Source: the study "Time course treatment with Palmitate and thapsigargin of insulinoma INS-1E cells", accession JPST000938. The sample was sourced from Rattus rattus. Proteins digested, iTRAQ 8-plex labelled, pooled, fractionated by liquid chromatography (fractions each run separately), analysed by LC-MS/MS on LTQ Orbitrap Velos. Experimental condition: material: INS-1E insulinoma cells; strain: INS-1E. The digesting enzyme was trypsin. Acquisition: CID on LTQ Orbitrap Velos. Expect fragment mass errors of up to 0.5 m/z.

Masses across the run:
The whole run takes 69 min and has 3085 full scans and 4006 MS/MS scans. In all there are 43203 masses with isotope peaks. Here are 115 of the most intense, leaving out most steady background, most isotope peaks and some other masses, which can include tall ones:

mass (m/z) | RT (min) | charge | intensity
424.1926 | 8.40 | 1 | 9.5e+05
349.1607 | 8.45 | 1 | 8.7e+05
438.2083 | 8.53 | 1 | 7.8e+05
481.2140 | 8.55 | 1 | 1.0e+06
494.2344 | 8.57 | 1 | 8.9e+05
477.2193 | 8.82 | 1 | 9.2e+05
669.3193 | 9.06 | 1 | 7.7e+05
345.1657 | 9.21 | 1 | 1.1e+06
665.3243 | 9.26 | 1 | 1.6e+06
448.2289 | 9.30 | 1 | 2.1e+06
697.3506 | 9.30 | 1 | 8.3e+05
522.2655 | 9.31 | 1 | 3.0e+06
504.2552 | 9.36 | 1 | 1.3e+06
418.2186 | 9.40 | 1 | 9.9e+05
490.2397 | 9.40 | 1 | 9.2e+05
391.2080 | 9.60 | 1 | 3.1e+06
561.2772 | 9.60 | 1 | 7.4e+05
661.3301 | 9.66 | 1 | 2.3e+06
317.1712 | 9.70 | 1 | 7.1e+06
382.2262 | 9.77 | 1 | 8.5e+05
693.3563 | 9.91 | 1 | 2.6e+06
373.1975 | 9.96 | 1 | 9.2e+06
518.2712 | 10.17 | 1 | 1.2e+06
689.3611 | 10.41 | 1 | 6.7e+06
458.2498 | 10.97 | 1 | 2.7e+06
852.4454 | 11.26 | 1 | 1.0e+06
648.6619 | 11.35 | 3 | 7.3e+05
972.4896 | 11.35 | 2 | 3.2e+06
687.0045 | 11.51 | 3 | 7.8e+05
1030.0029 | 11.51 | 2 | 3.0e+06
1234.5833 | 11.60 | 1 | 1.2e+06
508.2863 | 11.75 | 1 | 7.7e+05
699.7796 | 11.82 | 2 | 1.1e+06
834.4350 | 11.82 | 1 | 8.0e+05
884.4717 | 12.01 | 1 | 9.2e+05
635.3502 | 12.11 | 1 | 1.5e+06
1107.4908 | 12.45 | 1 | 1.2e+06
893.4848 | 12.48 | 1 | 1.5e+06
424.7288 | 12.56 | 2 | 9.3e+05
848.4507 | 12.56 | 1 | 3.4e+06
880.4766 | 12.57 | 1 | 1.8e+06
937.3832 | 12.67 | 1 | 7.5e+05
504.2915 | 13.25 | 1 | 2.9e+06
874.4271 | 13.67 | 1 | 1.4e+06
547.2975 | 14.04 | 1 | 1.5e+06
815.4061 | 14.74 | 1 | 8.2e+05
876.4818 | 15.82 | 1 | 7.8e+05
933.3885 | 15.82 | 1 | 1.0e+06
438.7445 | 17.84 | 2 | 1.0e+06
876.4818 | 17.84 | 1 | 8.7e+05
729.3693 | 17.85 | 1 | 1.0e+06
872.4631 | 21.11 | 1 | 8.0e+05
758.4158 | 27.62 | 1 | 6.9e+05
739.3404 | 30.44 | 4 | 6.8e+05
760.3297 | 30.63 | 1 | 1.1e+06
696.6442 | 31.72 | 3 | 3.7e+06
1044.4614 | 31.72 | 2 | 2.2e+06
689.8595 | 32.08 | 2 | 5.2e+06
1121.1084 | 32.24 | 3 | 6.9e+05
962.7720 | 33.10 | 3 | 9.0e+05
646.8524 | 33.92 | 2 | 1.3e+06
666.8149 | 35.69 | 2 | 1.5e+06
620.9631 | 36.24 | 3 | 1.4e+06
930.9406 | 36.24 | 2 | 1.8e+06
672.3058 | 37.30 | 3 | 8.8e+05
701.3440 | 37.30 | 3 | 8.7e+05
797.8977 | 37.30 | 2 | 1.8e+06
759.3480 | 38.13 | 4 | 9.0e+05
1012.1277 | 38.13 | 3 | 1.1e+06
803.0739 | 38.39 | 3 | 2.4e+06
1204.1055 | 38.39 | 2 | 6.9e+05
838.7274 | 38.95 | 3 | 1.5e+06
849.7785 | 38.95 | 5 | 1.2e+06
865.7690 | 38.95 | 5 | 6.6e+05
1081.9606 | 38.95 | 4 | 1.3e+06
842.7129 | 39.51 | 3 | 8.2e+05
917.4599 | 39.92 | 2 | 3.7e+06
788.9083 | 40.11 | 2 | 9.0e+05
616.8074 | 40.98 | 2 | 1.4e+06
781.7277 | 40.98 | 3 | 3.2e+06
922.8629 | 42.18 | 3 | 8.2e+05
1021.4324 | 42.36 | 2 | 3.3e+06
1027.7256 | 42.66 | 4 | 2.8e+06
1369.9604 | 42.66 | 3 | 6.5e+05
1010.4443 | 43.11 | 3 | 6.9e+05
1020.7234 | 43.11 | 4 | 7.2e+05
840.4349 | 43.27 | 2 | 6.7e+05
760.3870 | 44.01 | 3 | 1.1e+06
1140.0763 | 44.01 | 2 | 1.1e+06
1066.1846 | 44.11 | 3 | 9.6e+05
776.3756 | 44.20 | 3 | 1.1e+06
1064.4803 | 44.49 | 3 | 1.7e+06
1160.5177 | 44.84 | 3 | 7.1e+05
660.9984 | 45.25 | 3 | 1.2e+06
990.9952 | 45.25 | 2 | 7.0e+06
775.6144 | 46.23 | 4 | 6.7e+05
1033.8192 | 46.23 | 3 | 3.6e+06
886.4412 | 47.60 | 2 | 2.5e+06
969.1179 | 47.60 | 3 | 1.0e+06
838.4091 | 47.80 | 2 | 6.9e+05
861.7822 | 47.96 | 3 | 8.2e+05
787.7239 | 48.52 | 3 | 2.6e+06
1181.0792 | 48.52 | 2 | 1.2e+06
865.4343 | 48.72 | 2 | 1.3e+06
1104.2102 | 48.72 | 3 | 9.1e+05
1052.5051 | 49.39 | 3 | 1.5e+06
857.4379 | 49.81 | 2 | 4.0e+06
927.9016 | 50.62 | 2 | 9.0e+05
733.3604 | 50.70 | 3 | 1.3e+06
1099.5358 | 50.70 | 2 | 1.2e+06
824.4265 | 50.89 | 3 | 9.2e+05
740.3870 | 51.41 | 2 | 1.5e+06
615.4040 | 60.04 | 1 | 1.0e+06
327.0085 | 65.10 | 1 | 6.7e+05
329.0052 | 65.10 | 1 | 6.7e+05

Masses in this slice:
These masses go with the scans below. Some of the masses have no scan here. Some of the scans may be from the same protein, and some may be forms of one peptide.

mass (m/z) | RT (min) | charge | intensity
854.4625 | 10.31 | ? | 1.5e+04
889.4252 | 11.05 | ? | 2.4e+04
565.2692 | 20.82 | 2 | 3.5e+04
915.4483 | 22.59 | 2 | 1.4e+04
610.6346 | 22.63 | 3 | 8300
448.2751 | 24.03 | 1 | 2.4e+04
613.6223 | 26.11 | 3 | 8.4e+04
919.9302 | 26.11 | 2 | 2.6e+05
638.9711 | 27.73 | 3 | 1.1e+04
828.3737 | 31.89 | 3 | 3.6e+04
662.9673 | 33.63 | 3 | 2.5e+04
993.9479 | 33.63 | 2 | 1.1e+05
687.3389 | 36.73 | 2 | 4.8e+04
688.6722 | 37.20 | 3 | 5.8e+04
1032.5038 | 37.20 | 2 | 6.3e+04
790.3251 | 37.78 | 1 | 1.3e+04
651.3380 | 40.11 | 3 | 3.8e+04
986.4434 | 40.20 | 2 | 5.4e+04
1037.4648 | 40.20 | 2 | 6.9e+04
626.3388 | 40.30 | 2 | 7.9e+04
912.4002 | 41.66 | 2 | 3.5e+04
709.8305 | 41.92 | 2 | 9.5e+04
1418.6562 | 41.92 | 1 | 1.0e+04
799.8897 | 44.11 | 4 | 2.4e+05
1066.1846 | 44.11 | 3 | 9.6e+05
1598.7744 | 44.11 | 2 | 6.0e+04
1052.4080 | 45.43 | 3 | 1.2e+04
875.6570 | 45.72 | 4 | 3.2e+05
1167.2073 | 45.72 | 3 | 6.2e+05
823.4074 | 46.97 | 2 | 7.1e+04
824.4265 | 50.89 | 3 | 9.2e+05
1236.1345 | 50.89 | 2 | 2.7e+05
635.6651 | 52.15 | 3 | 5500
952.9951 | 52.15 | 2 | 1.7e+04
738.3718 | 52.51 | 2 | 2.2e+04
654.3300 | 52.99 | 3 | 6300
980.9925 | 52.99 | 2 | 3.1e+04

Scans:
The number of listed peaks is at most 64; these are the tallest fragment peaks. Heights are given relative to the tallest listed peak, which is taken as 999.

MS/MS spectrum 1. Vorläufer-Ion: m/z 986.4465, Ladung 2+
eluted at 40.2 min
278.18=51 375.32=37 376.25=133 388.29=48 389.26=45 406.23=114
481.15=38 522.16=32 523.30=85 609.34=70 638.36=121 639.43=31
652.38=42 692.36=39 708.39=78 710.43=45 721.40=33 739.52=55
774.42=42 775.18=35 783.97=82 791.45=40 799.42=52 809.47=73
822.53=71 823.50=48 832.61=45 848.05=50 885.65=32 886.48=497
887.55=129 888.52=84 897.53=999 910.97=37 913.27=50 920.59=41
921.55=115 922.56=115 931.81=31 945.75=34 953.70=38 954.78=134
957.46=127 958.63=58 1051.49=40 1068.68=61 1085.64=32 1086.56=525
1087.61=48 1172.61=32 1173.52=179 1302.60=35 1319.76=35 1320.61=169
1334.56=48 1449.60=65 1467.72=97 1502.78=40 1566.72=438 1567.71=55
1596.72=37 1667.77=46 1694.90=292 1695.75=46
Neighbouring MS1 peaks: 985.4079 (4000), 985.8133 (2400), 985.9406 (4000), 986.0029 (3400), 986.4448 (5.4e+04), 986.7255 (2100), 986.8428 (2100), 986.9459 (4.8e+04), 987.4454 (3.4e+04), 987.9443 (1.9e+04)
Interpreted peaks: 278.18 is y2, 406.23 is y3, 799.42 is y6, 1334.56 is y11, 1596.72 is y13, 376.25 is b1, 523.30 is b2, 638.36 is b3, 739.52 is b4, 886.48 is b5, 1173.52 is b8, 1467.72 is b10, 1566.72 is b11, 1694.90 is b12, 721.40 is b4-H2O, 957.46 is a6, 1086.56 is y9 or b7, 639.43 is b3 13C, 887.55 is b5 13C, 1567.71 is b11 13C, 1695.75 is b12 13C
Candidates, best first: {"[+304.2054]-AFDTM[+15.9949]VTSM[+31.9898]MVQVC[+57.0215]": 0.75, "[+304.2054]-AFDTM[+15.9949]VTSMM[+31.9898]VQVC[+57.0215]": 0.10}
Protein: Trafficking protein particle complex subunit 2-like protein (Trappc2l, B2RYU6, Rattus norvegicus)

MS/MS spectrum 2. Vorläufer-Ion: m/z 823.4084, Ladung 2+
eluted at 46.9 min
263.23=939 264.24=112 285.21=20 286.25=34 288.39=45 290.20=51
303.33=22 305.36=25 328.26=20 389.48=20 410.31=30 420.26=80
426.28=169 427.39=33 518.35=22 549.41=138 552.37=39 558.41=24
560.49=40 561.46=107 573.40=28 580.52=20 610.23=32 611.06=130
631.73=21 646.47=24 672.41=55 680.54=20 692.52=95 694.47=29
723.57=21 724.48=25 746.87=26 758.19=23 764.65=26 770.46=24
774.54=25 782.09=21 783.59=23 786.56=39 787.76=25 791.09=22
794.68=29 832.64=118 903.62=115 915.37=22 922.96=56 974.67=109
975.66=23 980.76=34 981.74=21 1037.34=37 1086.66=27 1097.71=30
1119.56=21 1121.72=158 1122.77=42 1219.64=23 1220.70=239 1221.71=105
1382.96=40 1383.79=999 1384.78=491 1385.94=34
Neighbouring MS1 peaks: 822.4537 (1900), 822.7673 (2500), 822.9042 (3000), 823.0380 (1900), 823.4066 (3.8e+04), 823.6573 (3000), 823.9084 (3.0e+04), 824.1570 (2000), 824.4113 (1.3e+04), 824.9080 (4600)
Interpreted peaks: 263.23 is y2, 426.28 is y3, 672.41 is y5, 1097.71 is y10, 420.26 is b1, 549.41 is b2, 646.47 is b3, 832.64 is b5, 903.62 is b6, 974.67 is b7, 1121.72 is b8, 1220.70 is b9, 1383.79 is b10, 427.39 is y3 13C, 975.66 is b7 13C, 1122.77 is b8 13C, 1221.71 is b9 13C, 1384.78 is b10 13C
Candidates, best first: {"[+304.2054]-DEPSVAAM[+15.9949]VYPF": 0.99}
Protein: ATP-citrate synthase (Acly, P16638, Rattus norvegicus)

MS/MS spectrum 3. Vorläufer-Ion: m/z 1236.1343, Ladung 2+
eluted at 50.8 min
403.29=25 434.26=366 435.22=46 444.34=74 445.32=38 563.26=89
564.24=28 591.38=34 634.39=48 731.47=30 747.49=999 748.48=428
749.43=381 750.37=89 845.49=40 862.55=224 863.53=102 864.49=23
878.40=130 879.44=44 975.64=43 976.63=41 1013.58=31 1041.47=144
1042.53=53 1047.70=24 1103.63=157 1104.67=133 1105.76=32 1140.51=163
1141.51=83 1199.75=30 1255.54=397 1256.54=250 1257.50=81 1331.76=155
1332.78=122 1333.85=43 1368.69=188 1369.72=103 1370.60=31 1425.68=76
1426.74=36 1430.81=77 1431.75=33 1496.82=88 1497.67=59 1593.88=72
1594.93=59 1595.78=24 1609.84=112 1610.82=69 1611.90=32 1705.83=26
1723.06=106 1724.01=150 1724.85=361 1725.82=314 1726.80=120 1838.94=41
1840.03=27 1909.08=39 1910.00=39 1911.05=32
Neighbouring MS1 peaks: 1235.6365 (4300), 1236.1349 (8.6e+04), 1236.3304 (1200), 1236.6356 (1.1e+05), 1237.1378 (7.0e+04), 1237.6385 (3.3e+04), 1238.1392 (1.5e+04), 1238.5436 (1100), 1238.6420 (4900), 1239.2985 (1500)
Interpreted peaks: 444.34 is y4, 591.38 is y5, 747.49 is y7, 862.55 is y8, 975.64 is y9, 1103.63 is y11, 1331.76 is y13, 1430.81 is y14, 1593.88 is y15, 1723.06 is y16, 1909.08 is y18, 434.26 is b1, 563.26 is b2, 634.39 is b3, 878.40 is b5, 1041.47 is b6, 1140.51 is b7, 1255.54 is b8, 1368.69 is b9, 1425.68 is b10, 1496.82 is b11, 1609.84 is b12, 1724.85 is b13, 845.49 is y8-NH3, 1199.75 is y12-NH3, 1705.83 is y16-NH3, 731.47 is b4-H2O, 1013.58 is a6, 435.22 is b1 13C, 564.24 is b2 13C, 748.48 is y7 13C, 863.53 is y8 13C, 879.44 is b5 13C, 1042.53 is b6 13C, 1104.67 is y11 13C, 1141.51 is b7 13C, 1256.54 is b8 13C, 1332.78 is y13 13C, 1369.72 is b9 13C, 1426.74 is b10 13C, 1431.75 is y14 13C, 1497.67 is b11 13C, 1594.93 is y15 13C, 1610.82 is b12 13C, 1725.82 is b13 13C, 1910.00 is y18 13C
Candidates, best first: {"[+304.2054]-EEADEYVDIGALN[+0.9840]GVFVLGR": 0.98}
Protein: ATP-citrate synthase (Acly, P16638, Rattus norvegicus)

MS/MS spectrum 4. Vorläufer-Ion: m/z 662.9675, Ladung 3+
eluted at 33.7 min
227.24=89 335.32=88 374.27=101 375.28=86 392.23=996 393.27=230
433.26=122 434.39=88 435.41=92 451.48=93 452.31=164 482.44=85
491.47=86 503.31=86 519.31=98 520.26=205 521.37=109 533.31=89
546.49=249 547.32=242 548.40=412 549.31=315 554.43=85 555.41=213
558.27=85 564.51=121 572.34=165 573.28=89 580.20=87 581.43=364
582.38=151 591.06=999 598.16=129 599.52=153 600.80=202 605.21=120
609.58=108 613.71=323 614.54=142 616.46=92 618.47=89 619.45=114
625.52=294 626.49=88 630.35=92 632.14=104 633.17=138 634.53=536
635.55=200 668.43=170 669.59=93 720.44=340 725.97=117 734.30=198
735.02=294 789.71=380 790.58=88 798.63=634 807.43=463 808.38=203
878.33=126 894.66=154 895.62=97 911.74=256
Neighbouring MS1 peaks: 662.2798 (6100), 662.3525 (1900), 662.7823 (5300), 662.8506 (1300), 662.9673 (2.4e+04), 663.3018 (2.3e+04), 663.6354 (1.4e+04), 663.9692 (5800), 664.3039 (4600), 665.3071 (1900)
Interpreted peaks: 392.23 is y3, 520.26 is y4, 720.44 is y6, 807.43 is y7, 452.31 is b1, 581.43 is b2, 668.43 is b3, 555.41 is b7²⁺, 591.06 is b8²⁺, 634.53 is b9²⁺, 798.63 is b12²⁺, 911.74 is b14²⁺, 503.31 is y4-NH3, 789.71 is b12-H2O²⁺, 393.27 is y3 13C, 582.38 is b2 13C, 669.59 is b3 13C, 808.38 is y7 13C
Candidates, best first: {"[+304.2054]-FESPESQASAEQPEM[+15.9949]": 0.99}
Protein: Vacuolar protein sorting-associated protein 26A (Vps26a, Q6AY86, Rattus norvegicus)

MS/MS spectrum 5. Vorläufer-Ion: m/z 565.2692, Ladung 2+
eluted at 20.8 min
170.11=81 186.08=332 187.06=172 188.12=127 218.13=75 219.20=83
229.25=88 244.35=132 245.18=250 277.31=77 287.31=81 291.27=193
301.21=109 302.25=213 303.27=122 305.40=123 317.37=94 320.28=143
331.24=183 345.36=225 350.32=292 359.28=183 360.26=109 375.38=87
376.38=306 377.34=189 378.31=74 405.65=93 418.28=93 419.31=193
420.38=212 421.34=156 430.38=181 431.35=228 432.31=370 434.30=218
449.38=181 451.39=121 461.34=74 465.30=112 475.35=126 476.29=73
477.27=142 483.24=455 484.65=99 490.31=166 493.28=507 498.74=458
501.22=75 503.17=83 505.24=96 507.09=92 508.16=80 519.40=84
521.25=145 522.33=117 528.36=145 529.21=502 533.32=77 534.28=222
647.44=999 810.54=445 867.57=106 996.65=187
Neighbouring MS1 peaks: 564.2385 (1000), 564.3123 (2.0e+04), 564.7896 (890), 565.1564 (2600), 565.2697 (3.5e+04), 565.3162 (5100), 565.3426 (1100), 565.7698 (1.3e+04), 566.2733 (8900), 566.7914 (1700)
Interpreted peaks: 320.28 is y3, 483.24 is y4, 419.31 is b1, 534.28 is b2, 647.44 is b3, 810.54 is b4, 867.57 is b5, 996.65 is b6, 245.18 is y2-H2O
Candidates, best first: {"[+304.2054]-NDIYGED": 0.99}
Protein: Rab GDP dissociation inhibitor beta (Gdi2, P50399, Rattus norvegicus)

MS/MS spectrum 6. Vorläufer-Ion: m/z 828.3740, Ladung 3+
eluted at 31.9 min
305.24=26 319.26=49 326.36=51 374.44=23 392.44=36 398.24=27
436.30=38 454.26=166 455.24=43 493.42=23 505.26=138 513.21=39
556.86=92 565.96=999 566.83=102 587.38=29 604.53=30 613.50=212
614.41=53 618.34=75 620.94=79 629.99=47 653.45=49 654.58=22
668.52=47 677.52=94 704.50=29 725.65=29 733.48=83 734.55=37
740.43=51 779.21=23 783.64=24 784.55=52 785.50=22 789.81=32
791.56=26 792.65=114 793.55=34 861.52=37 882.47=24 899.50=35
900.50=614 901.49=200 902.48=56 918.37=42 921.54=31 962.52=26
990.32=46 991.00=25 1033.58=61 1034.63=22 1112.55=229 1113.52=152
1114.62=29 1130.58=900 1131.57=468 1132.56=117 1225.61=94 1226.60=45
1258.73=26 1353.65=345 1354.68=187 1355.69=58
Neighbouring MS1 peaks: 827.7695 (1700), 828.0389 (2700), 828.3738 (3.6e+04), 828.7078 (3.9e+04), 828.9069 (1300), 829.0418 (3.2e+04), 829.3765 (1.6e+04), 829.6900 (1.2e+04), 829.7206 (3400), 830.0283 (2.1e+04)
Interpreted peaks: 319.26 is y3, 505.26 is y5, 618.34 is y6, 733.48 is y7, 861.52 is y8, 1033.58 is y10, 1130.58 is y11, 565.96 is y11²⁺, 1258.73 is y12, 629.99 is y12²⁺, 792.65 is y15²⁺, 392.44 is b1, 493.42 is b2, 653.45 is b3, 740.43 is b4, 900.50 is b5, 1112.55 is b7, 1225.61 is b8, 613.50 is b8²⁺, 1353.65 is b9, 882.47 is b5-H2O, 556.86 is y11-H2O²⁺ or b7²⁺, 677.52 is y13-H2O²⁺ or b9²⁺, 654.58 is b3 13C, 734.55 is y7 13C, 1034.63 is y10 13C, 1113.52 is b7 13C, 1131.57 is y11 13C, 1226.60 is b8 13C, 1354.68 is b9 13C
Candidates, best first: {"[+304.2054]-STC[+57.0215]SC[+57.0215]PDLQPN[+0.9840]GQDLGESGR": 0.99}
Protein: Nardilysin (Nrdc, P47245, Rattus norvegicus)

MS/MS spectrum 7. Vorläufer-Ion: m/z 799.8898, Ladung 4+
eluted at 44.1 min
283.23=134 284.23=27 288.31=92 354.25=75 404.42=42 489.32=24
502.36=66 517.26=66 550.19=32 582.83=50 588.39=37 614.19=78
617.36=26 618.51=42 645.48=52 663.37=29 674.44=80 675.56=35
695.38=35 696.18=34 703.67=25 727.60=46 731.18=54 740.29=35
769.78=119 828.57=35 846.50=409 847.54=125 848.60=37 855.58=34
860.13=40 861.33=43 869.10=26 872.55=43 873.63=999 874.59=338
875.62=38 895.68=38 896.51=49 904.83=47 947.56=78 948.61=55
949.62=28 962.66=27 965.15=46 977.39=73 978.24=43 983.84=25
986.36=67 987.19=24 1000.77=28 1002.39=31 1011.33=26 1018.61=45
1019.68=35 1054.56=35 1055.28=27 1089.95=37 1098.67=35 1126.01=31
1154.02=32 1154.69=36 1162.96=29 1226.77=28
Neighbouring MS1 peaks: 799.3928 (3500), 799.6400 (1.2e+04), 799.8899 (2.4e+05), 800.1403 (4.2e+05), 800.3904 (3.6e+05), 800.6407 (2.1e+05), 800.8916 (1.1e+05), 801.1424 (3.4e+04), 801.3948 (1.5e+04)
Interpreted peaks: 288.31 is y2, 502.36 is y4, 617.36 is y5, 674.44 is y6, 846.50 is y8, 947.56 is y9, 1018.61 is y10, 869.10 is y18²⁺, 404.42 is b1, 663.37 is b4, 873.63 is b6, 1098.67 is b9, 1226.77 is b11, 1054.56 is b20²⁺, 855.58 is b6-H2O, 675.56 is y6 13C, 847.54 is y8 13C, 874.59 is b6 13C, 948.61 is y9 13C, 1019.68 is y10 13C
Candidates, best first: {"[+304.2054]-VGDSPIPGAGAYADDM[+15.9949]AGAAAATGDGDTLLR": 0.99}
Protein: N(4)-(Beta-N-acetylglucosaminyl)-L-asparaginase (Aga, P30919, Rattus norvegicus)

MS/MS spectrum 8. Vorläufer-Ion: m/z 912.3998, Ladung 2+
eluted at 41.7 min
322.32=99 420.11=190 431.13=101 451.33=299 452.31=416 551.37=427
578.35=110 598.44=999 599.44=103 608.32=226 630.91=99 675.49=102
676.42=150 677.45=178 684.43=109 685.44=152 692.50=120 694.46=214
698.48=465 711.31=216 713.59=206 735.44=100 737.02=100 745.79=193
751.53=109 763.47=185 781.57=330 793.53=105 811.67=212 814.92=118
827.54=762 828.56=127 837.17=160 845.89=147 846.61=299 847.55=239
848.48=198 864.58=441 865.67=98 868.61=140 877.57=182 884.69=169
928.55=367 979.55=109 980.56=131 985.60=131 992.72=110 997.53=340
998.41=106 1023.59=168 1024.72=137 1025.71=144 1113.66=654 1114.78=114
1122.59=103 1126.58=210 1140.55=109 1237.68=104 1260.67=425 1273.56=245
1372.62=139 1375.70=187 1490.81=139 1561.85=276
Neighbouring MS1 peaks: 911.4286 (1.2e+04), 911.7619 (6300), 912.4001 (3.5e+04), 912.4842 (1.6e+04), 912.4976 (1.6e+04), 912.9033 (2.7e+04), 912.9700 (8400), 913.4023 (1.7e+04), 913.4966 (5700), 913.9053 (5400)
Interpreted peaks: 711.31 is y6, 997.53 is y9, 1126.58 is y10, 1273.56 is y11, 1372.62 is y12, 452.31 is b1, 551.37 is b2, 698.48 is b3, 827.54 is b4, 928.55 is b5, 985.60 is b6, 1113.66 is b7, 1260.67 is b8, 1375.70 is b9, 1490.81 is b10, 1561.85 is b11, 828.56 is b4 13C, 998.41 is y9 13C, 1114.78 is b7 13C
Candidates, best first: {"[+304.2054]-M[+15.9949]VFETGQFDDAED": 0.99}
Protein: Coordinator of PRMT5 and differentiation stimulator (Coprs, A0ABK0L8L8, Rattus norvegicus)

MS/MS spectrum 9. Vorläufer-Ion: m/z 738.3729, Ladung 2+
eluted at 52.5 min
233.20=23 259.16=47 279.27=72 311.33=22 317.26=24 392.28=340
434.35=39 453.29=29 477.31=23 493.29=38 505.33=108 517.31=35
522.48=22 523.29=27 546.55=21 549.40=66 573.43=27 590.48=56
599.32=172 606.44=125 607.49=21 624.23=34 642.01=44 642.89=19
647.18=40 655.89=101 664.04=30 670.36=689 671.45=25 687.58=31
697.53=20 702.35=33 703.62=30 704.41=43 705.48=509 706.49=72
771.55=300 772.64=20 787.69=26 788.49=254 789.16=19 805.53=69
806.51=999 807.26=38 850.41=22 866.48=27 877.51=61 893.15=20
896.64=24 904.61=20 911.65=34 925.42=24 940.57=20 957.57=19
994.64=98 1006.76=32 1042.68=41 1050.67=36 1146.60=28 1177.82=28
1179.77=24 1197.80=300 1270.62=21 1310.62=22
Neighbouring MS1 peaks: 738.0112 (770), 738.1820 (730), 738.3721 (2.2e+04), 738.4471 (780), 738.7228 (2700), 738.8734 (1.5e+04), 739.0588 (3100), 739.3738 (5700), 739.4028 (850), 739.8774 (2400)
Interpreted peaks: 279.27 is y2, 573.43 is y4, 670.36 is y5, 771.55 is y6, 1042.68 is y9, 434.35 is b1, 549.40 is b2, 606.44 is b3, 705.48 is b4, 806.51 is b5, 1050.67 is b7, 1197.80 is b8, 1310.62 is b9, 687.58 is b4-H2O, 788.49 is b5-H2O, 1179.77 is b8-H2O, 607.49 is b3 13C, 671.45 is y5 13C, 706.49 is b4 13C, 772.64 is y6 13C
Candidates, best first: {"[+304.2054]-EDGVTPFM[+15.9949]IF": 0.98}
Protein: Translationally-controlled tumor protein (Tpt1, P63029, Rattus norvegicus)

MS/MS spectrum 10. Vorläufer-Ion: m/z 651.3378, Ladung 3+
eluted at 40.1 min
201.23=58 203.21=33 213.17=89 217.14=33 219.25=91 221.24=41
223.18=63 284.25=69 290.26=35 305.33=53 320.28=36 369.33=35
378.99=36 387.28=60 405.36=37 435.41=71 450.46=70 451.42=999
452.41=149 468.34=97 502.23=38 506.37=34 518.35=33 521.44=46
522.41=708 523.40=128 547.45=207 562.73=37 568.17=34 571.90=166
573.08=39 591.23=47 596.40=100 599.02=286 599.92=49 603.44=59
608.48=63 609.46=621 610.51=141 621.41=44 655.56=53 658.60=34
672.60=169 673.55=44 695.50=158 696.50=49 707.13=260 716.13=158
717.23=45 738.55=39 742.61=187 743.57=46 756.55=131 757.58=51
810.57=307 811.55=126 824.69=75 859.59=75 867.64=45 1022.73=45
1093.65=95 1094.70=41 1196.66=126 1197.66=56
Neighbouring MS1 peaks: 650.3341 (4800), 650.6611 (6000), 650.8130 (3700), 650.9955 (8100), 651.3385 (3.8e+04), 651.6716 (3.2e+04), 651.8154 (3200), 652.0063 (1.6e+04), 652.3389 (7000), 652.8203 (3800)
Interpreted peaks: 451.42 is y1, 522.41 is y2, 609.46 is y3, 305.33 is y3²⁺, 756.55 is y4, 859.59 is y5, 571.90 is y8²⁺, 468.34 is b1, 596.40 is b2, 695.50 is b3, 810.57 is b4, 1022.73 is b6, 1093.65 is b7, 547.45 is b7²⁺, 1196.66 is b8, 599.02 is b8²⁺, 672.60 is b9²⁺, 716.13 is b10²⁺, 738.55 is y4-H2O, 707.13 is b10-H2O²⁺, 742.61 is b11-H2O²⁺, 452.41 is y1 13C, 610.51 is y3 13C, 696.50 is b3 13C, 757.58 is y4 13C, 811.55 is b4 13C, 1094.70 is b7 13C, 1197.66 is b8 13C
Candidates, best first: {"[+304.2054]-YQVDPDACFSAK[+304.2054]": 0.99}
Protein: Non-selective voltage-gated ion channel VDAC1 (Vdac1, Q9Z2L0, Rattus norvegicus)

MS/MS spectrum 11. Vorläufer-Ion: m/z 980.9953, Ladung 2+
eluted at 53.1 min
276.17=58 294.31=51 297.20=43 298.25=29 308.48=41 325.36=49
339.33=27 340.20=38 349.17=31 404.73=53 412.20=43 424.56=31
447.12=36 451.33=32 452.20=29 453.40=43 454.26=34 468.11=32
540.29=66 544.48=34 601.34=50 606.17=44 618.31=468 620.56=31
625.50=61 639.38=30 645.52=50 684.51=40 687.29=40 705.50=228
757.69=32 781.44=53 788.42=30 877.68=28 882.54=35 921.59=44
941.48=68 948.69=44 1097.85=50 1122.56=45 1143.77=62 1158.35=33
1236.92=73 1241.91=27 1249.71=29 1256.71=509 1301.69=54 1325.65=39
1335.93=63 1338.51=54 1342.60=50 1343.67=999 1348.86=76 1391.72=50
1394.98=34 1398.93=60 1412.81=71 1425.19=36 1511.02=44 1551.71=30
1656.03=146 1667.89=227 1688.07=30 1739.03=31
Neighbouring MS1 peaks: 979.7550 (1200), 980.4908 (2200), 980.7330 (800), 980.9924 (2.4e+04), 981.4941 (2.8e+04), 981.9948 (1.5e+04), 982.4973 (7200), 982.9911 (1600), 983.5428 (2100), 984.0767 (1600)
Interpreted peaks: 294.31 is y2, 618.31 is y6, 705.50 is y7, 882.54 is b5, 1143.77 is b7, 1256.71 is b8, 1343.67 is b9, 1667.89 is b13, 276.17 is y2-H2O, 601.34 is y6-NH3, 687.29 is y7-H2O, 1325.65 is b9-H2O, 1551.71 is b12-NH3, 424.56 is a1, 1412.81 is a10
Candidates, best first: {"[+304.2054]-FDPAM[+15.9949]FNISPGAVQF": 0.99}
Protein: NudC domain containing 3 (Nudcd3, A0A8I6A4I4, Rattus norvegicus)

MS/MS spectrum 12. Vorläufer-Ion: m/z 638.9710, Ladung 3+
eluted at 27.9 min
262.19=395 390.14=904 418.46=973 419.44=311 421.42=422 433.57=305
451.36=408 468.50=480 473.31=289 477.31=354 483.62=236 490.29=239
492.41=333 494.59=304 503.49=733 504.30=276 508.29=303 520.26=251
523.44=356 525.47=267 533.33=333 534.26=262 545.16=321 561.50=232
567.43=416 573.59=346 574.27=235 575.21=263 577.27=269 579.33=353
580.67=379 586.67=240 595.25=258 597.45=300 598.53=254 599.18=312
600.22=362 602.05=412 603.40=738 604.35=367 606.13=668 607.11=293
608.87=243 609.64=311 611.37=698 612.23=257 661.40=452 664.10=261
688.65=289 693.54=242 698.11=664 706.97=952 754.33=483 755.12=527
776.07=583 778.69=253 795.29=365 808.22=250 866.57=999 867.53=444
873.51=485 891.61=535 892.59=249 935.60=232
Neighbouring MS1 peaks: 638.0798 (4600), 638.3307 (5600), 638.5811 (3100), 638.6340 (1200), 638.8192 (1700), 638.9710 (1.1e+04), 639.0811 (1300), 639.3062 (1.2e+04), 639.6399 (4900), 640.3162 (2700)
Interpreted peaks: 262.19 is y2, 390.14 is y3, 503.49 is y4, 661.40 is y6, 891.61 is y8, 525.47 is y10²⁺, 418.46 is b1, 533.33 is b2, 795.29 is b4, 866.57 is b5, 706.97 is b11²⁺, 935.60 is b6-H2O, 419.44 is b1 13C, 504.30 is y4 13C, 867.53 is b5 13C, 892.59 is y8 13C
Candidates, best first: {"[+304.2054]-LN[+0.9840]DM[+15.9949]ASADDGTLQSR": 0.95}
Protein: Ran-binding protein 3 (Ranbp3, A0A8I5ZVI9, Rattus norvegicus)

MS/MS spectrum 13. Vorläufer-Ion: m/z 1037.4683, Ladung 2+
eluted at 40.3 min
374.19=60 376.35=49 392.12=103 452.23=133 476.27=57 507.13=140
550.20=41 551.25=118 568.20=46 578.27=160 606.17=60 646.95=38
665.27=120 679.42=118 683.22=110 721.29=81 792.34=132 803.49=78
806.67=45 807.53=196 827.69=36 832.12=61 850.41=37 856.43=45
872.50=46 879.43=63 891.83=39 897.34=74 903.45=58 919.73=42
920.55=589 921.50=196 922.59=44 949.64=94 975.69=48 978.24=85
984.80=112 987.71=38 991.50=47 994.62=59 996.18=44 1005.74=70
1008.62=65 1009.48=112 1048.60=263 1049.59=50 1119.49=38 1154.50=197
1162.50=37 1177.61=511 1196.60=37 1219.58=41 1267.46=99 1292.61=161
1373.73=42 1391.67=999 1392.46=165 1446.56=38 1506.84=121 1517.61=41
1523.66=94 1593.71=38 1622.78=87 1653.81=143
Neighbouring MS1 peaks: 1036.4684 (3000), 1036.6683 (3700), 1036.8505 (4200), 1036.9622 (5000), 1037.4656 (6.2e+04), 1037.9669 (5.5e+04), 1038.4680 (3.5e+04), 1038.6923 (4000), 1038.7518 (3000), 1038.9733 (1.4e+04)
Interpreted peaks: 568.20 is y5, 683.22 is y6, 897.34 is y8, 1154.50 is y10, 1267.46 is y11, 1523.66 is y13, 1622.78 is y14, 452.23 is b1, 551.25 is b2, 679.42 is b3, 807.53 is b4, 920.55 is b5, 1048.60 is b6, 1177.61 is b7, 1292.61 is b8, 1391.67 is b9, 1506.84 is b10, 1653.81 is b11, 550.20 is y5-H2O, 665.27 is y6-H2O, 879.43 is y8-H2O, 903.45 is b5-NH3, 1373.73 is b9-H2O, 921.50 is b5 13C, 1049.59 is b6 13C
Candidates, best first: {"[+304.2054]-M[+15.9949]VQQLQEDVDM[+15.9949]EDAS": 0.99}
Protein: Probable ribosome biogenesis protein RLP24 (Rsl24d1, Q6P6G7, Rattus norvegicus)

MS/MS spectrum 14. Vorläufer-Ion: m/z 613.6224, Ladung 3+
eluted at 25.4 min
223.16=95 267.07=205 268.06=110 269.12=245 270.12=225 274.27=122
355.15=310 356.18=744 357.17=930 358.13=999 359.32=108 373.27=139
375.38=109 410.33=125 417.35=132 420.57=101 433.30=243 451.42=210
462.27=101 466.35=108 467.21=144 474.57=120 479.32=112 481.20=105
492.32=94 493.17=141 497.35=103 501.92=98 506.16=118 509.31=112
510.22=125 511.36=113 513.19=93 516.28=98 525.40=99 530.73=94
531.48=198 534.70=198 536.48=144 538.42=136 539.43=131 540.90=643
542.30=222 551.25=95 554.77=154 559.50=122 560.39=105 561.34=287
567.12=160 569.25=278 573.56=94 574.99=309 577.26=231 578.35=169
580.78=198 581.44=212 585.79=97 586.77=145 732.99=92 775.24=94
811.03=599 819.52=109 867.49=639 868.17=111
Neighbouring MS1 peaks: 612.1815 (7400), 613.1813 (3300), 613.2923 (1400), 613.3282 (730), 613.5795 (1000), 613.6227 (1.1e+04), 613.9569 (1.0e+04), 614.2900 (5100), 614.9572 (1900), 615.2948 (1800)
Interpreted peaks: 375.38 is y3, 574.99 is y9²⁺, 433.30 is b1, 561.34 is b2, 819.52 is b4, 732.99 is b9²⁺, 811.03 is b10²⁺, 867.49 is b11²⁺
Candidates, best first: {"[+304.2054]-QQEEEEEEERLS": 0.99}
Protein: Chromogranin-A (Chga, P10354, Rattus norvegicus)

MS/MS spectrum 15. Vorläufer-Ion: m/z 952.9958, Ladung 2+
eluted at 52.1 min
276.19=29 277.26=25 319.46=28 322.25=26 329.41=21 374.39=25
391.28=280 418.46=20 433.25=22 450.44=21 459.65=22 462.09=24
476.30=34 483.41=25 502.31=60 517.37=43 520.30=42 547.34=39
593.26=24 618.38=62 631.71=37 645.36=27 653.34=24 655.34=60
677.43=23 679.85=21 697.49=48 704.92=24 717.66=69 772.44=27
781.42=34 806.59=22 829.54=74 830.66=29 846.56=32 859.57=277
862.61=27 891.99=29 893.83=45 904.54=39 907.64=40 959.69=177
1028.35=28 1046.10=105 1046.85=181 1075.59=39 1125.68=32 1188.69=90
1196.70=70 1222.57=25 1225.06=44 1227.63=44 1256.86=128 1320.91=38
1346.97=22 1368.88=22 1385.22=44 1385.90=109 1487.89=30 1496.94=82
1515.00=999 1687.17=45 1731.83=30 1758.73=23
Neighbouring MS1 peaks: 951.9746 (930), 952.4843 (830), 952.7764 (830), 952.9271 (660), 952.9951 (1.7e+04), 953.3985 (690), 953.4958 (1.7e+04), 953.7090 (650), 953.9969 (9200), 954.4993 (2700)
Interpreted peaks: 391.28 is y3, 520.30 is y4, 859.57 is y7, 1075.59 is y9, 1188.69 is y10, 1487.89 is y13, 418.46 is b1, 517.37 is b2, 717.66 is b4, 830.66 is b5, 959.69 is b6, 1046.85 is b7, 1256.86 is b9, 1385.90 is b10, 1515.00 is b11, 276.19 is y2-H2O, 502.31 is y4-H2O, 1125.68 is b8-H2O, 1368.88 is b10-NH3, 1496.94 is b11-H2O
Candidates, best first: {"[+304.2054]-LVEALESPLEEPQM[+15.9949]": 0.99}
Protein: Chromosome alignment-maintaining phosphoprotein 1 (Champ1, A6IWF8, Rattus norvegicus)

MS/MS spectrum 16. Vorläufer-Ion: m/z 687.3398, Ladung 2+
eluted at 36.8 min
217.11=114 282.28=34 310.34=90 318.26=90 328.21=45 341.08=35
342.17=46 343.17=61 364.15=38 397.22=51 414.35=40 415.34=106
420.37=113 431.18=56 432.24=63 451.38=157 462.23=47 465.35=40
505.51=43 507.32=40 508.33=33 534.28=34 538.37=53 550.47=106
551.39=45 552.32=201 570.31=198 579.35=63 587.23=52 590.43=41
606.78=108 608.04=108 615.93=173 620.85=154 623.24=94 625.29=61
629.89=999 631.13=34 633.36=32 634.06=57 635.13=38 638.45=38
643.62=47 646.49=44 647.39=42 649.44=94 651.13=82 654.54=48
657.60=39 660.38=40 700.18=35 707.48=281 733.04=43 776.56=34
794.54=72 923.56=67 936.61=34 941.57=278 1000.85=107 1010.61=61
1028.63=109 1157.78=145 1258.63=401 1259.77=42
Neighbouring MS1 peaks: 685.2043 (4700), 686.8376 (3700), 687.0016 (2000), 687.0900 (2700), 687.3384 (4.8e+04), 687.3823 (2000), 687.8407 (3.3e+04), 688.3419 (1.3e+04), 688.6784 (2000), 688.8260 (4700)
Interpreted peaks: 217.11 is y2, 420.37 is b1, 507.32 is b2, 707.48 is b4, 794.54 is b5, 941.57 is b6, 1028.63 is b7, 1157.78 is b8, 1258.63 is b9, 328.21 is y3-H2O, 415.34 is y4-H2O, 649.44 is y6-H2O, 936.61 is y9-H2O, 590.43 is b3-H2O, 776.56 is b5-H2O, 923.56 is b6-H2O, 1010.61 is b7-H2O, 1259.77 is b9 13C
Candidates, best first: {"[+304.2054]-DSTVSFSETP": 0.99}
Protein: FAS-associated death domain protein (Fadd, Q8R2E7, Rattus norvegicus)

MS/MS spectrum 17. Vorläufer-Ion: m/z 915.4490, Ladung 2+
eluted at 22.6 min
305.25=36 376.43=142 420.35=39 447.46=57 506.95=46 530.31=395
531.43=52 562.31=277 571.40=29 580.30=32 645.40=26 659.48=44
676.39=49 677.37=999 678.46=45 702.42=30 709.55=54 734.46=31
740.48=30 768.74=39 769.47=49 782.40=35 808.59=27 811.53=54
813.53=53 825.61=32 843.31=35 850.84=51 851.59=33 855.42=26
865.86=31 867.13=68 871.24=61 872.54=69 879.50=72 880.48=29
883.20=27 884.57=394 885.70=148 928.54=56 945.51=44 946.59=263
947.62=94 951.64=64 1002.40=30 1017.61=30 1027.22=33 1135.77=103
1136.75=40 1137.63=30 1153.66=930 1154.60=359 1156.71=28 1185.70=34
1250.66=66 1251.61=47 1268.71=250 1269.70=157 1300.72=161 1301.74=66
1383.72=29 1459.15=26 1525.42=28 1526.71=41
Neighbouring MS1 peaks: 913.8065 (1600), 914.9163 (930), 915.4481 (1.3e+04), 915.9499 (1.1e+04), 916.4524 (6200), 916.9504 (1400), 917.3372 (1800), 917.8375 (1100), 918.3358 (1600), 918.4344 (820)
Interpreted peaks: 530.31 is y5, 645.40 is y6, 884.57 is y9, 1153.66 is y12, 1268.71 is y13, 1383.72 is y14, 376.43 is b1, 447.46 is b2, 562.31 is b3, 677.37 is b4, 734.46 is b5, 946.59 is b7, 1017.61 is b8, 1185.70 is b10, 1300.72 is b11, 1135.77 is y12-H2O, 1250.66 is y13-H2O, 659.48 is b4-H2O, 928.54 is b7-H2O, 531.43 is y5 13C, 678.46 is b4 13C, 885.70 is y9 13C, 947.62 is b7 13C, 1154.60 is y12 13C, 1269.70 is y13 13C, 1301.74 is b11 13C
Candidates, best first: {"[+304.2054]-AADN[+0.9840]GPDAPADGLANR": 0.98}
Protein: Protein FAM246A-like (LOC120095536, A0A8I6AW96, Rattus norvegicus)

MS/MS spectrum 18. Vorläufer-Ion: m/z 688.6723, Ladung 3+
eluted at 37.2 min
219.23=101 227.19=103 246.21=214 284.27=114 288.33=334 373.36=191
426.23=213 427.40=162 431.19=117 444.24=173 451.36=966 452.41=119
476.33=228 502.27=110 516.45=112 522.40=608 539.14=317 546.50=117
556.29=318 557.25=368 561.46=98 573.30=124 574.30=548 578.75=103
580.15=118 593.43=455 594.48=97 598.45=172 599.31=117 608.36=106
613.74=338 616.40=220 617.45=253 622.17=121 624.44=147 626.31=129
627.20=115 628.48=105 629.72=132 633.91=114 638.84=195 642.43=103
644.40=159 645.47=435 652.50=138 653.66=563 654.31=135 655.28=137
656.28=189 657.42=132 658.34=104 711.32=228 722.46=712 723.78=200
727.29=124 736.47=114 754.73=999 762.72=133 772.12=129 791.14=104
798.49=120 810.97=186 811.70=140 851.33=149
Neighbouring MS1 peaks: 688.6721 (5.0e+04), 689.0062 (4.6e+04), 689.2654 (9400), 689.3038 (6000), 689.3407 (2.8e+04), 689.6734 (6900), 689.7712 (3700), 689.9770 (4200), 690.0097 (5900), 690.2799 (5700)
Interpreted peaks: 451.36 is y1, 522.40 is y2, 593.43 is y3, 722.46 is y4, 653.66 is y11²⁺, 754.73 is y13²⁺, 810.97 is y14²⁺, 444.24 is b4, 557.25 is b5, 578.75 is b12²⁺, 736.47 is b15²⁺, 772.12 is b16²⁺, 426.23 is b4-H2O, 626.31 is b6-H2O, 644.40 is b6 or y11-H2O²⁺, 452.41 is y1 13C, 594.48 is y3 13C
Candidates, best first: {"[+42.0106]-AENSLSDGGPADSVEAAK[+304.2054]": 0.99}
Protein: Nucleosome assembly protein 1-like 4 (Nap1l4, Q5U2Z3, Rattus norvegicus)

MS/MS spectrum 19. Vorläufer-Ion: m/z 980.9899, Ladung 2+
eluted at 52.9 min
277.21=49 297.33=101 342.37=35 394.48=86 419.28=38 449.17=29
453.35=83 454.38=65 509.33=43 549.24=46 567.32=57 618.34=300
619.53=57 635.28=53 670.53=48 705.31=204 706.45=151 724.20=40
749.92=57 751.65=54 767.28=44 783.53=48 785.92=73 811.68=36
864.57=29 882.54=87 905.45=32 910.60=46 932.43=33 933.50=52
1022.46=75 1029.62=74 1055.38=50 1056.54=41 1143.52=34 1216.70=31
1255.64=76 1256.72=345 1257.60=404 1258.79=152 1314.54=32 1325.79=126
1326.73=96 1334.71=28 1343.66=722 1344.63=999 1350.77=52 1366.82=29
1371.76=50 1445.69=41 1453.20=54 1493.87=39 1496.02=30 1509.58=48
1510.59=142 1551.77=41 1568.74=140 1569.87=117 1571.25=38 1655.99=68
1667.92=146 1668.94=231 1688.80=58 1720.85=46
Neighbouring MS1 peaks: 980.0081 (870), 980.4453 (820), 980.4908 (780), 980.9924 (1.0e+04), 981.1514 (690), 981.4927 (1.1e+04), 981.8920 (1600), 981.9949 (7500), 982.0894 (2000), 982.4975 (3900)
Same precursor as scan 11 and at about the same time. Shared peaks include scan 11's b5, b7, b8, b9, b13, y6 and y7.
Interpreted peaks: 618.34 is y6, 705.31 is y7, 932.43 is y9, 567.32 is b2, 882.54 is b5, 1029.62 is b6, 1143.52 is b7, 1256.72 is b8, 1343.66 is b9, 1568.74 is b12, 1667.92 is b13, 277.21 is y2-NH3, 549.24 is b2-H2O, 864.57 is b5-H2O, 1325.79 is b9-H2O, 1551.77 is b12-NH3, 619.53 is y6 13C, 1569.87 is b12 13C
Candidates, best first: {"[+304.2054]-FDPAM[+15.9949]FNISPGAVQF": 0.99}
Protein: NudC domain containing 3 (Nudcd3, A0A8I6A4I4, Rattus norvegicus)

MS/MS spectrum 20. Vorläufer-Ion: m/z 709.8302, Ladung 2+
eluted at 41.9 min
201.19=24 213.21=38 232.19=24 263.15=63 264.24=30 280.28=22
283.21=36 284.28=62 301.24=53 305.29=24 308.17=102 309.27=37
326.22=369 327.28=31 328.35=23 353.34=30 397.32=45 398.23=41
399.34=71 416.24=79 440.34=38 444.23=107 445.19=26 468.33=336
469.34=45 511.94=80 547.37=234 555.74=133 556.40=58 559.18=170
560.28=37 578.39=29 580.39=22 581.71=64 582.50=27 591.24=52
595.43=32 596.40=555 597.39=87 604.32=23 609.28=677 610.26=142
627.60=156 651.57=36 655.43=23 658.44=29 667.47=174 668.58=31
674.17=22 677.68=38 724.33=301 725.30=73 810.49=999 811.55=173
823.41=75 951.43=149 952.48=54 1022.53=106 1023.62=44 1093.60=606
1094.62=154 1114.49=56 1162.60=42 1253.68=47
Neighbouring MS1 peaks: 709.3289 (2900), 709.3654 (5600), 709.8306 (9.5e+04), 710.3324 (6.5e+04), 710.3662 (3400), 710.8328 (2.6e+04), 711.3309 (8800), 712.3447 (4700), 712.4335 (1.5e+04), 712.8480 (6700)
Relative to scan 10, this peptide measures about 533.35 Da lighter. The peaks in common include scan 10's b1, b2, b4, b6 and b7. Moved by the same mass: scan 10's y5 to 326.22 (y2 here).
Interpreted peaks: 326.22 is y2, 397.32 is y3, 609.28 is y5, 724.33 is y6, 823.41 is y7, 951.43 is y8, 468.33 is b1, 596.40 is b2, 810.49 is b4, 1022.53 is b6, 1093.60 is b7, 1253.68 is b8, 308.17 is y2-H2O, 591.24 is y5-H2O, 578.39 is b2-H2O, 440.34 is a1, 667.47 is a3, 469.34 is b1 13C, 597.39 is b2 13C, 610.26 is y5 13C, 725.30 is y6 13C, 811.55 is b4 13C, 952.48 is y8 13C, 1023.62 is b6 13C, 1094.62 is b7 13C
Candidates, best first: {"[+304.2054]-YQVDPDAC[+57.0215]F": 0.99}
Protein: Non-selective voltage-gated ion channel VDAC1 (Vdac1, Q9Z2L0, Rattus norvegicus)

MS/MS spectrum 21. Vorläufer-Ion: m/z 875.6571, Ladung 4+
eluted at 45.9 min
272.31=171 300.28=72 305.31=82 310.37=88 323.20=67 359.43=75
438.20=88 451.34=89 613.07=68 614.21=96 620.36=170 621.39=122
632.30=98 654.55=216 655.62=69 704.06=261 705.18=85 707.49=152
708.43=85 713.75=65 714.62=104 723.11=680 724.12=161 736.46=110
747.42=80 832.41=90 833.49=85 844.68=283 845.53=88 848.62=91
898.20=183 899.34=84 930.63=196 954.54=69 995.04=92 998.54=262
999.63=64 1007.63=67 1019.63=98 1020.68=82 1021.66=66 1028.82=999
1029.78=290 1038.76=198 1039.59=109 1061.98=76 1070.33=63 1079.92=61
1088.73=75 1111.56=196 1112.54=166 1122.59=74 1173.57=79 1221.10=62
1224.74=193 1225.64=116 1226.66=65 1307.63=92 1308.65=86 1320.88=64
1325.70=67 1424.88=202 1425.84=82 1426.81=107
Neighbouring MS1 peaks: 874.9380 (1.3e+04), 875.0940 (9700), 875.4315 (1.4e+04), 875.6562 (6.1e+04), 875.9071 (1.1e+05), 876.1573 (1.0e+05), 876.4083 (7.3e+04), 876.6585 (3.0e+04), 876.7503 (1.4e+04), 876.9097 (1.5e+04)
Interpreted peaks: 272.31 is y2, 359.43 is y3, 620.36 is y5, 707.49 is y6, 1007.63 is y9, 1122.59 is y10, 723.11 is y13²⁺, 844.68 is y15²⁺, 930.63 is y17²⁺, 995.04 is y18²⁺, 1038.76 is y19²⁺, 736.46 is b4, 998.54 is b6, 1111.56 is b7, 1224.74 is b8, 613.07 is b8²⁺, 1325.70 is b9, 1424.88 is b10, 1028.82 is b16²⁺, 1426.81 is y13-H2O, 898.20 is b14-H2O²⁺, 1019.63 is b16-H2O²⁺, 708.43 is y6 13C, 999.63 is b6 13C, 1112.54 is b7 13C, 1225.64 is b8 13C, 1425.84 is b10 13C
Candidates, best first: {"[+304.2054]-DNSDFDLLTVSETANEPPQDEGNSFNSPR": 0.99}
Protein: Eukaryotic translation initiation factor 3 subunit D (Eif3d, Q6AYK8, Rattus norvegicus)

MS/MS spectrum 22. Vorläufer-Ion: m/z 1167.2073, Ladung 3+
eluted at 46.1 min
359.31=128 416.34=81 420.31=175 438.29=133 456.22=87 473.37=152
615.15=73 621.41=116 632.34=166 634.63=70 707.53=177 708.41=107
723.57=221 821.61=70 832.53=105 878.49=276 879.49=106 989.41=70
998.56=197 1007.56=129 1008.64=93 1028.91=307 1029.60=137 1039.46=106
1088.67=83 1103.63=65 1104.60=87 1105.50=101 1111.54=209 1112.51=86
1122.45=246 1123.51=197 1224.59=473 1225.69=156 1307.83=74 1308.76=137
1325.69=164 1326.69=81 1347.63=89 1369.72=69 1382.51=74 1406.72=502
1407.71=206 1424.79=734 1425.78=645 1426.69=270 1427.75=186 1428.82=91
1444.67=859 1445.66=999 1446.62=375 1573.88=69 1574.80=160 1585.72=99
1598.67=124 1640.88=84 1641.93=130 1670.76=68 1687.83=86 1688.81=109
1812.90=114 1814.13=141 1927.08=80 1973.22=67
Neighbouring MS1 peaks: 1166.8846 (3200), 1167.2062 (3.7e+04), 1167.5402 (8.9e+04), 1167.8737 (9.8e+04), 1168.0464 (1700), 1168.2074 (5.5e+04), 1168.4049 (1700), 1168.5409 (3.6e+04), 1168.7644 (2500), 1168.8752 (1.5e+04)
The same neutral mass as scan 21, at another charge and at about the same time. Shared peaks include scan 21's b8, b9, b10, b16²⁺, y3, y6, y9 and y10.
Interpreted peaks: 359.31 is y3, 473.37 is y4, 707.53 is y6, 878.49 is y8, 1007.56 is y9, 1122.45 is y10, 1347.63 is y12, 1444.67 is y13, 1573.88 is y14, 1687.83 is y15, 1382.51 is y25²⁺, 420.31 is b1, 621.41 is b3, 998.56 is b6, 1111.54 is b7, 1224.59 is b8, 1325.69 is b9, 1424.79 is b10, 1640.88 is b12, 1812.90 is b14, 1927.08 is b15, 1028.91 is b16²⁺, 456.22 is y4-NH3, 989.41 is y9-H2O, 1104.60 is y10-H2O, 1105.50 is y10-NH3, 1670.76 is y15-NH3, 1029.60 is y19-H2O²⁺, 1307.83 is b9-H2O, 1308.76 is b9-NH3, 1406.72 is b10-H2O, 879.49 is y8 13C, 1008.64 is y9 13C, 1112.51 is b7 13C, 1123.51 is y10 13C, 1225.69 is b8 13C, 1326.69 is b9 13C, 1425.78 is b10 13C, 1688.81 is y15 13C
Candidates, best first: {"[+304.2054]-DNSDFDLLTVSETANEPPQDEGNSFNSPR": 0.99}
Protein: Eukaryotic translation initiation factor 3 subunit D (Eif3d, Q6AYK8, Rattus norvegicus)

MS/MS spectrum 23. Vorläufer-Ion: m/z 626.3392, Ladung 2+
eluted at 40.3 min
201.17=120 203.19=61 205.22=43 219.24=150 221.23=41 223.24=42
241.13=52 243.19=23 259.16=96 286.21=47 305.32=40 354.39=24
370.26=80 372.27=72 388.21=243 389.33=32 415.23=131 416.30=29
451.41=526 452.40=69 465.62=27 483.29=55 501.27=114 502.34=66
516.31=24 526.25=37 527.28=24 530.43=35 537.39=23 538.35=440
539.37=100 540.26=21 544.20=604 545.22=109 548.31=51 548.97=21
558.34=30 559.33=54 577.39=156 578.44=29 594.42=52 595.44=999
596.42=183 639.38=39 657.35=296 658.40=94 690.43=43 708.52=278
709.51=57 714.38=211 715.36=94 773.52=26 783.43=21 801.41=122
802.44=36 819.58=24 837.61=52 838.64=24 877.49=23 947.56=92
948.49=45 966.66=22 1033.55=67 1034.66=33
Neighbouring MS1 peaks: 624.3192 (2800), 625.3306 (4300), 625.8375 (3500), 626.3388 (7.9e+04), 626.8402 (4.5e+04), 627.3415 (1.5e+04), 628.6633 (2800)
Interpreted peaks: none made
Candidates, best first: not identified

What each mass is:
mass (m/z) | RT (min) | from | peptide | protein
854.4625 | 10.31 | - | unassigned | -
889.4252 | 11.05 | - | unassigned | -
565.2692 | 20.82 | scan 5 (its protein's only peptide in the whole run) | [+304.2054]-NDIYGED | Gdi2 (rests on one peptide)
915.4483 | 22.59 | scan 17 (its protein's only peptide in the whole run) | [+304.2054]-AADN[+0.9840]GPDAPADGLANR | Protein FAM246A-like (A0A8I6AW96) (rests on one peptide)
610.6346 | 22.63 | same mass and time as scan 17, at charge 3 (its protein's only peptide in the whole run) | [+304.2054]-AADN[+0.9840]GPDAPADGLANR | Protein FAM246A-like (A0A8I6AW96) (rests on one peptide)
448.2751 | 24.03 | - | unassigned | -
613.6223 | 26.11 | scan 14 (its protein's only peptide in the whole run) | [+304.2054]-QQEEEEEEERLS | Chga (rests on one peptide)
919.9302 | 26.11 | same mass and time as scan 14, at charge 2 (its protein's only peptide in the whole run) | [+304.2054]-QQEEEEEEERLS | Chga (rests on one peptide)
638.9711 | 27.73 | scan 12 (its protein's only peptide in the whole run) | [+304.2054]-LN[+0.9840]DM[+15.9949]ASADDGTLQSR | Ranbp3 (rests on one peptide)
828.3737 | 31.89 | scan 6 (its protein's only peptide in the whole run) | [+304.2054]-STC[+57.0215]SC[+57.0215]PDLQPN[+0.9840]GQDLGESGR | Nrdc (rests on one peptide)
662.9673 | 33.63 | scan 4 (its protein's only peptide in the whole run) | [+304.2054]-FESPESQASAEQPEM[+15.9949] | Vps26a (rests on one peptide)
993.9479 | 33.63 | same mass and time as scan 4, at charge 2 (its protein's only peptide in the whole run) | [+304.2054]-FESPESQASAEQPEM[+15.9949] | Vps26a (rests on one peptide)
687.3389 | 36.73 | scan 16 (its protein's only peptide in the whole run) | [+304.2054]-DSTVSFSETP | Fadd (rests on one peptide)
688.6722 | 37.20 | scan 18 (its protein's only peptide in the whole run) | [+42.0106]-AENSLSDGGPADSVEAAK[+304.2054] | Nap1l4 (rests on one peptide)
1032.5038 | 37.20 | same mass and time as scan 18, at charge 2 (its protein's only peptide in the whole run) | [+42.0106]-AENSLSDGGPADSVEAAK[+304.2054] | Nap1l4 (rests on one peptide)
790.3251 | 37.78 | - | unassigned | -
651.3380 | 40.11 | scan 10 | [+304.2054]-YQVDPDACFSAK[+304.2054] | Vdac1
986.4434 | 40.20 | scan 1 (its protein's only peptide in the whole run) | [+304.2054]-AFDTM[+15.9949]VTSM[+31.9898]MVQVC[+57.0215] (site uncertain) | Trappc2l (rests on one peptide)
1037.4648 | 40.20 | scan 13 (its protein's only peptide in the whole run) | [+304.2054]-M[+15.9949]VQQLQEDVDM[+15.9949]EDAS | Rsl24d1 (rests on one peptide)
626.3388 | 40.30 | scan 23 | unassigned | -
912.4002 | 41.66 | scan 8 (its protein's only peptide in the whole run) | [+304.2054]-M[+15.9949]VFETGQFDDAED | Coprs (rests on one peptide)
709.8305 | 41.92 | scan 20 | [+304.2054]-YQVDPDAC[+57.0215]F | Vdac1
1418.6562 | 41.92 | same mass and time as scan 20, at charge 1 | [+304.2054]-YQVDPDAC[+57.0215]F | Vdac1
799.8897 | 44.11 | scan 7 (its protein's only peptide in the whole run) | [+304.2054]-VGDSPIPGAGAYADDM[+15.9949]AGAAAATGDGDTLLR | Aga (rests on one peptide)
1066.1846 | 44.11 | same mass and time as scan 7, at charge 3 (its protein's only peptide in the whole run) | [+304.2054]-VGDSPIPGAGAYADDM[+15.9949]AGAAAATGDGDTLLR | Aga (rests on one peptide)
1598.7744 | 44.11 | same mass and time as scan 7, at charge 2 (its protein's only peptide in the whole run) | [+304.2054]-VGDSPIPGAGAYADDM[+15.9949]AGAAAATGDGDTLLR | Aga (rests on one peptide)
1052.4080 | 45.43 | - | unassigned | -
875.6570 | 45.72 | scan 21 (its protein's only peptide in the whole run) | [+304.2054]-DNSDFDLLTVSETANEPPQDEGNSFNSPR | Eif3d (rests on one peptide)
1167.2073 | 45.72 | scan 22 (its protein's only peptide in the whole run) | [+304.2054]-DNSDFDLLTVSETANEPPQDEGNSFNSPR | Eif3d (rests on one peptide)
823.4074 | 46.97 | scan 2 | [+304.2054]-DEPSVAAM[+15.9949]VYPF | Acly
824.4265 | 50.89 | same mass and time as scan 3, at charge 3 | [+304.2054]-EEADEYVDIGALN[+0.9840]GVFVLGR | Acly
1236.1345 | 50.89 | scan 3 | [+304.2054]-EEADEYVDIGALN[+0.9840]GVFVLGR | Acly
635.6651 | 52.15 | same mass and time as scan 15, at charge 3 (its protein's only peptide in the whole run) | [+304.2054]-LVEALESPLEEPQM[+15.9949] | Champ1 (rests on one peptide)
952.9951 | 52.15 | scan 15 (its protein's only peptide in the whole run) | [+304.2054]-LVEALESPLEEPQM[+15.9949] | Champ1 (rests on one peptide)
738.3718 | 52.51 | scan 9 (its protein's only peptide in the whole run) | [+304.2054]-EDGVTPFM[+15.9949]IF | Tpt1 (rests on one peptide)
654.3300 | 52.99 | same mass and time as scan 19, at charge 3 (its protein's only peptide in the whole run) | [+304.2054]-FDPAM[+15.9949]FNISPGAVQF | Nudcd3 (rests on one peptide)
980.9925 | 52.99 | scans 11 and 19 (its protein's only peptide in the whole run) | [+304.2054]-FDPAM[+15.9949]FNISPGAVQF | Nudcd3 (rests on one peptide)

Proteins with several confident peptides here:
- Scans 2 and 3: 2 peptides of ATP-citrate synthase (Acly, P16638, Rattus norvegicus). These scans cover residues 521-532 and 1045-1064 of its 1100 residues.
- Scans 10 and 20: 2 peptides of Non-selective voltage-gated ion channel VDAC1 (Vdac1, Q9Z2L0, Rattus norvegicus). These scans cover residues 225-236 of its 283 residues.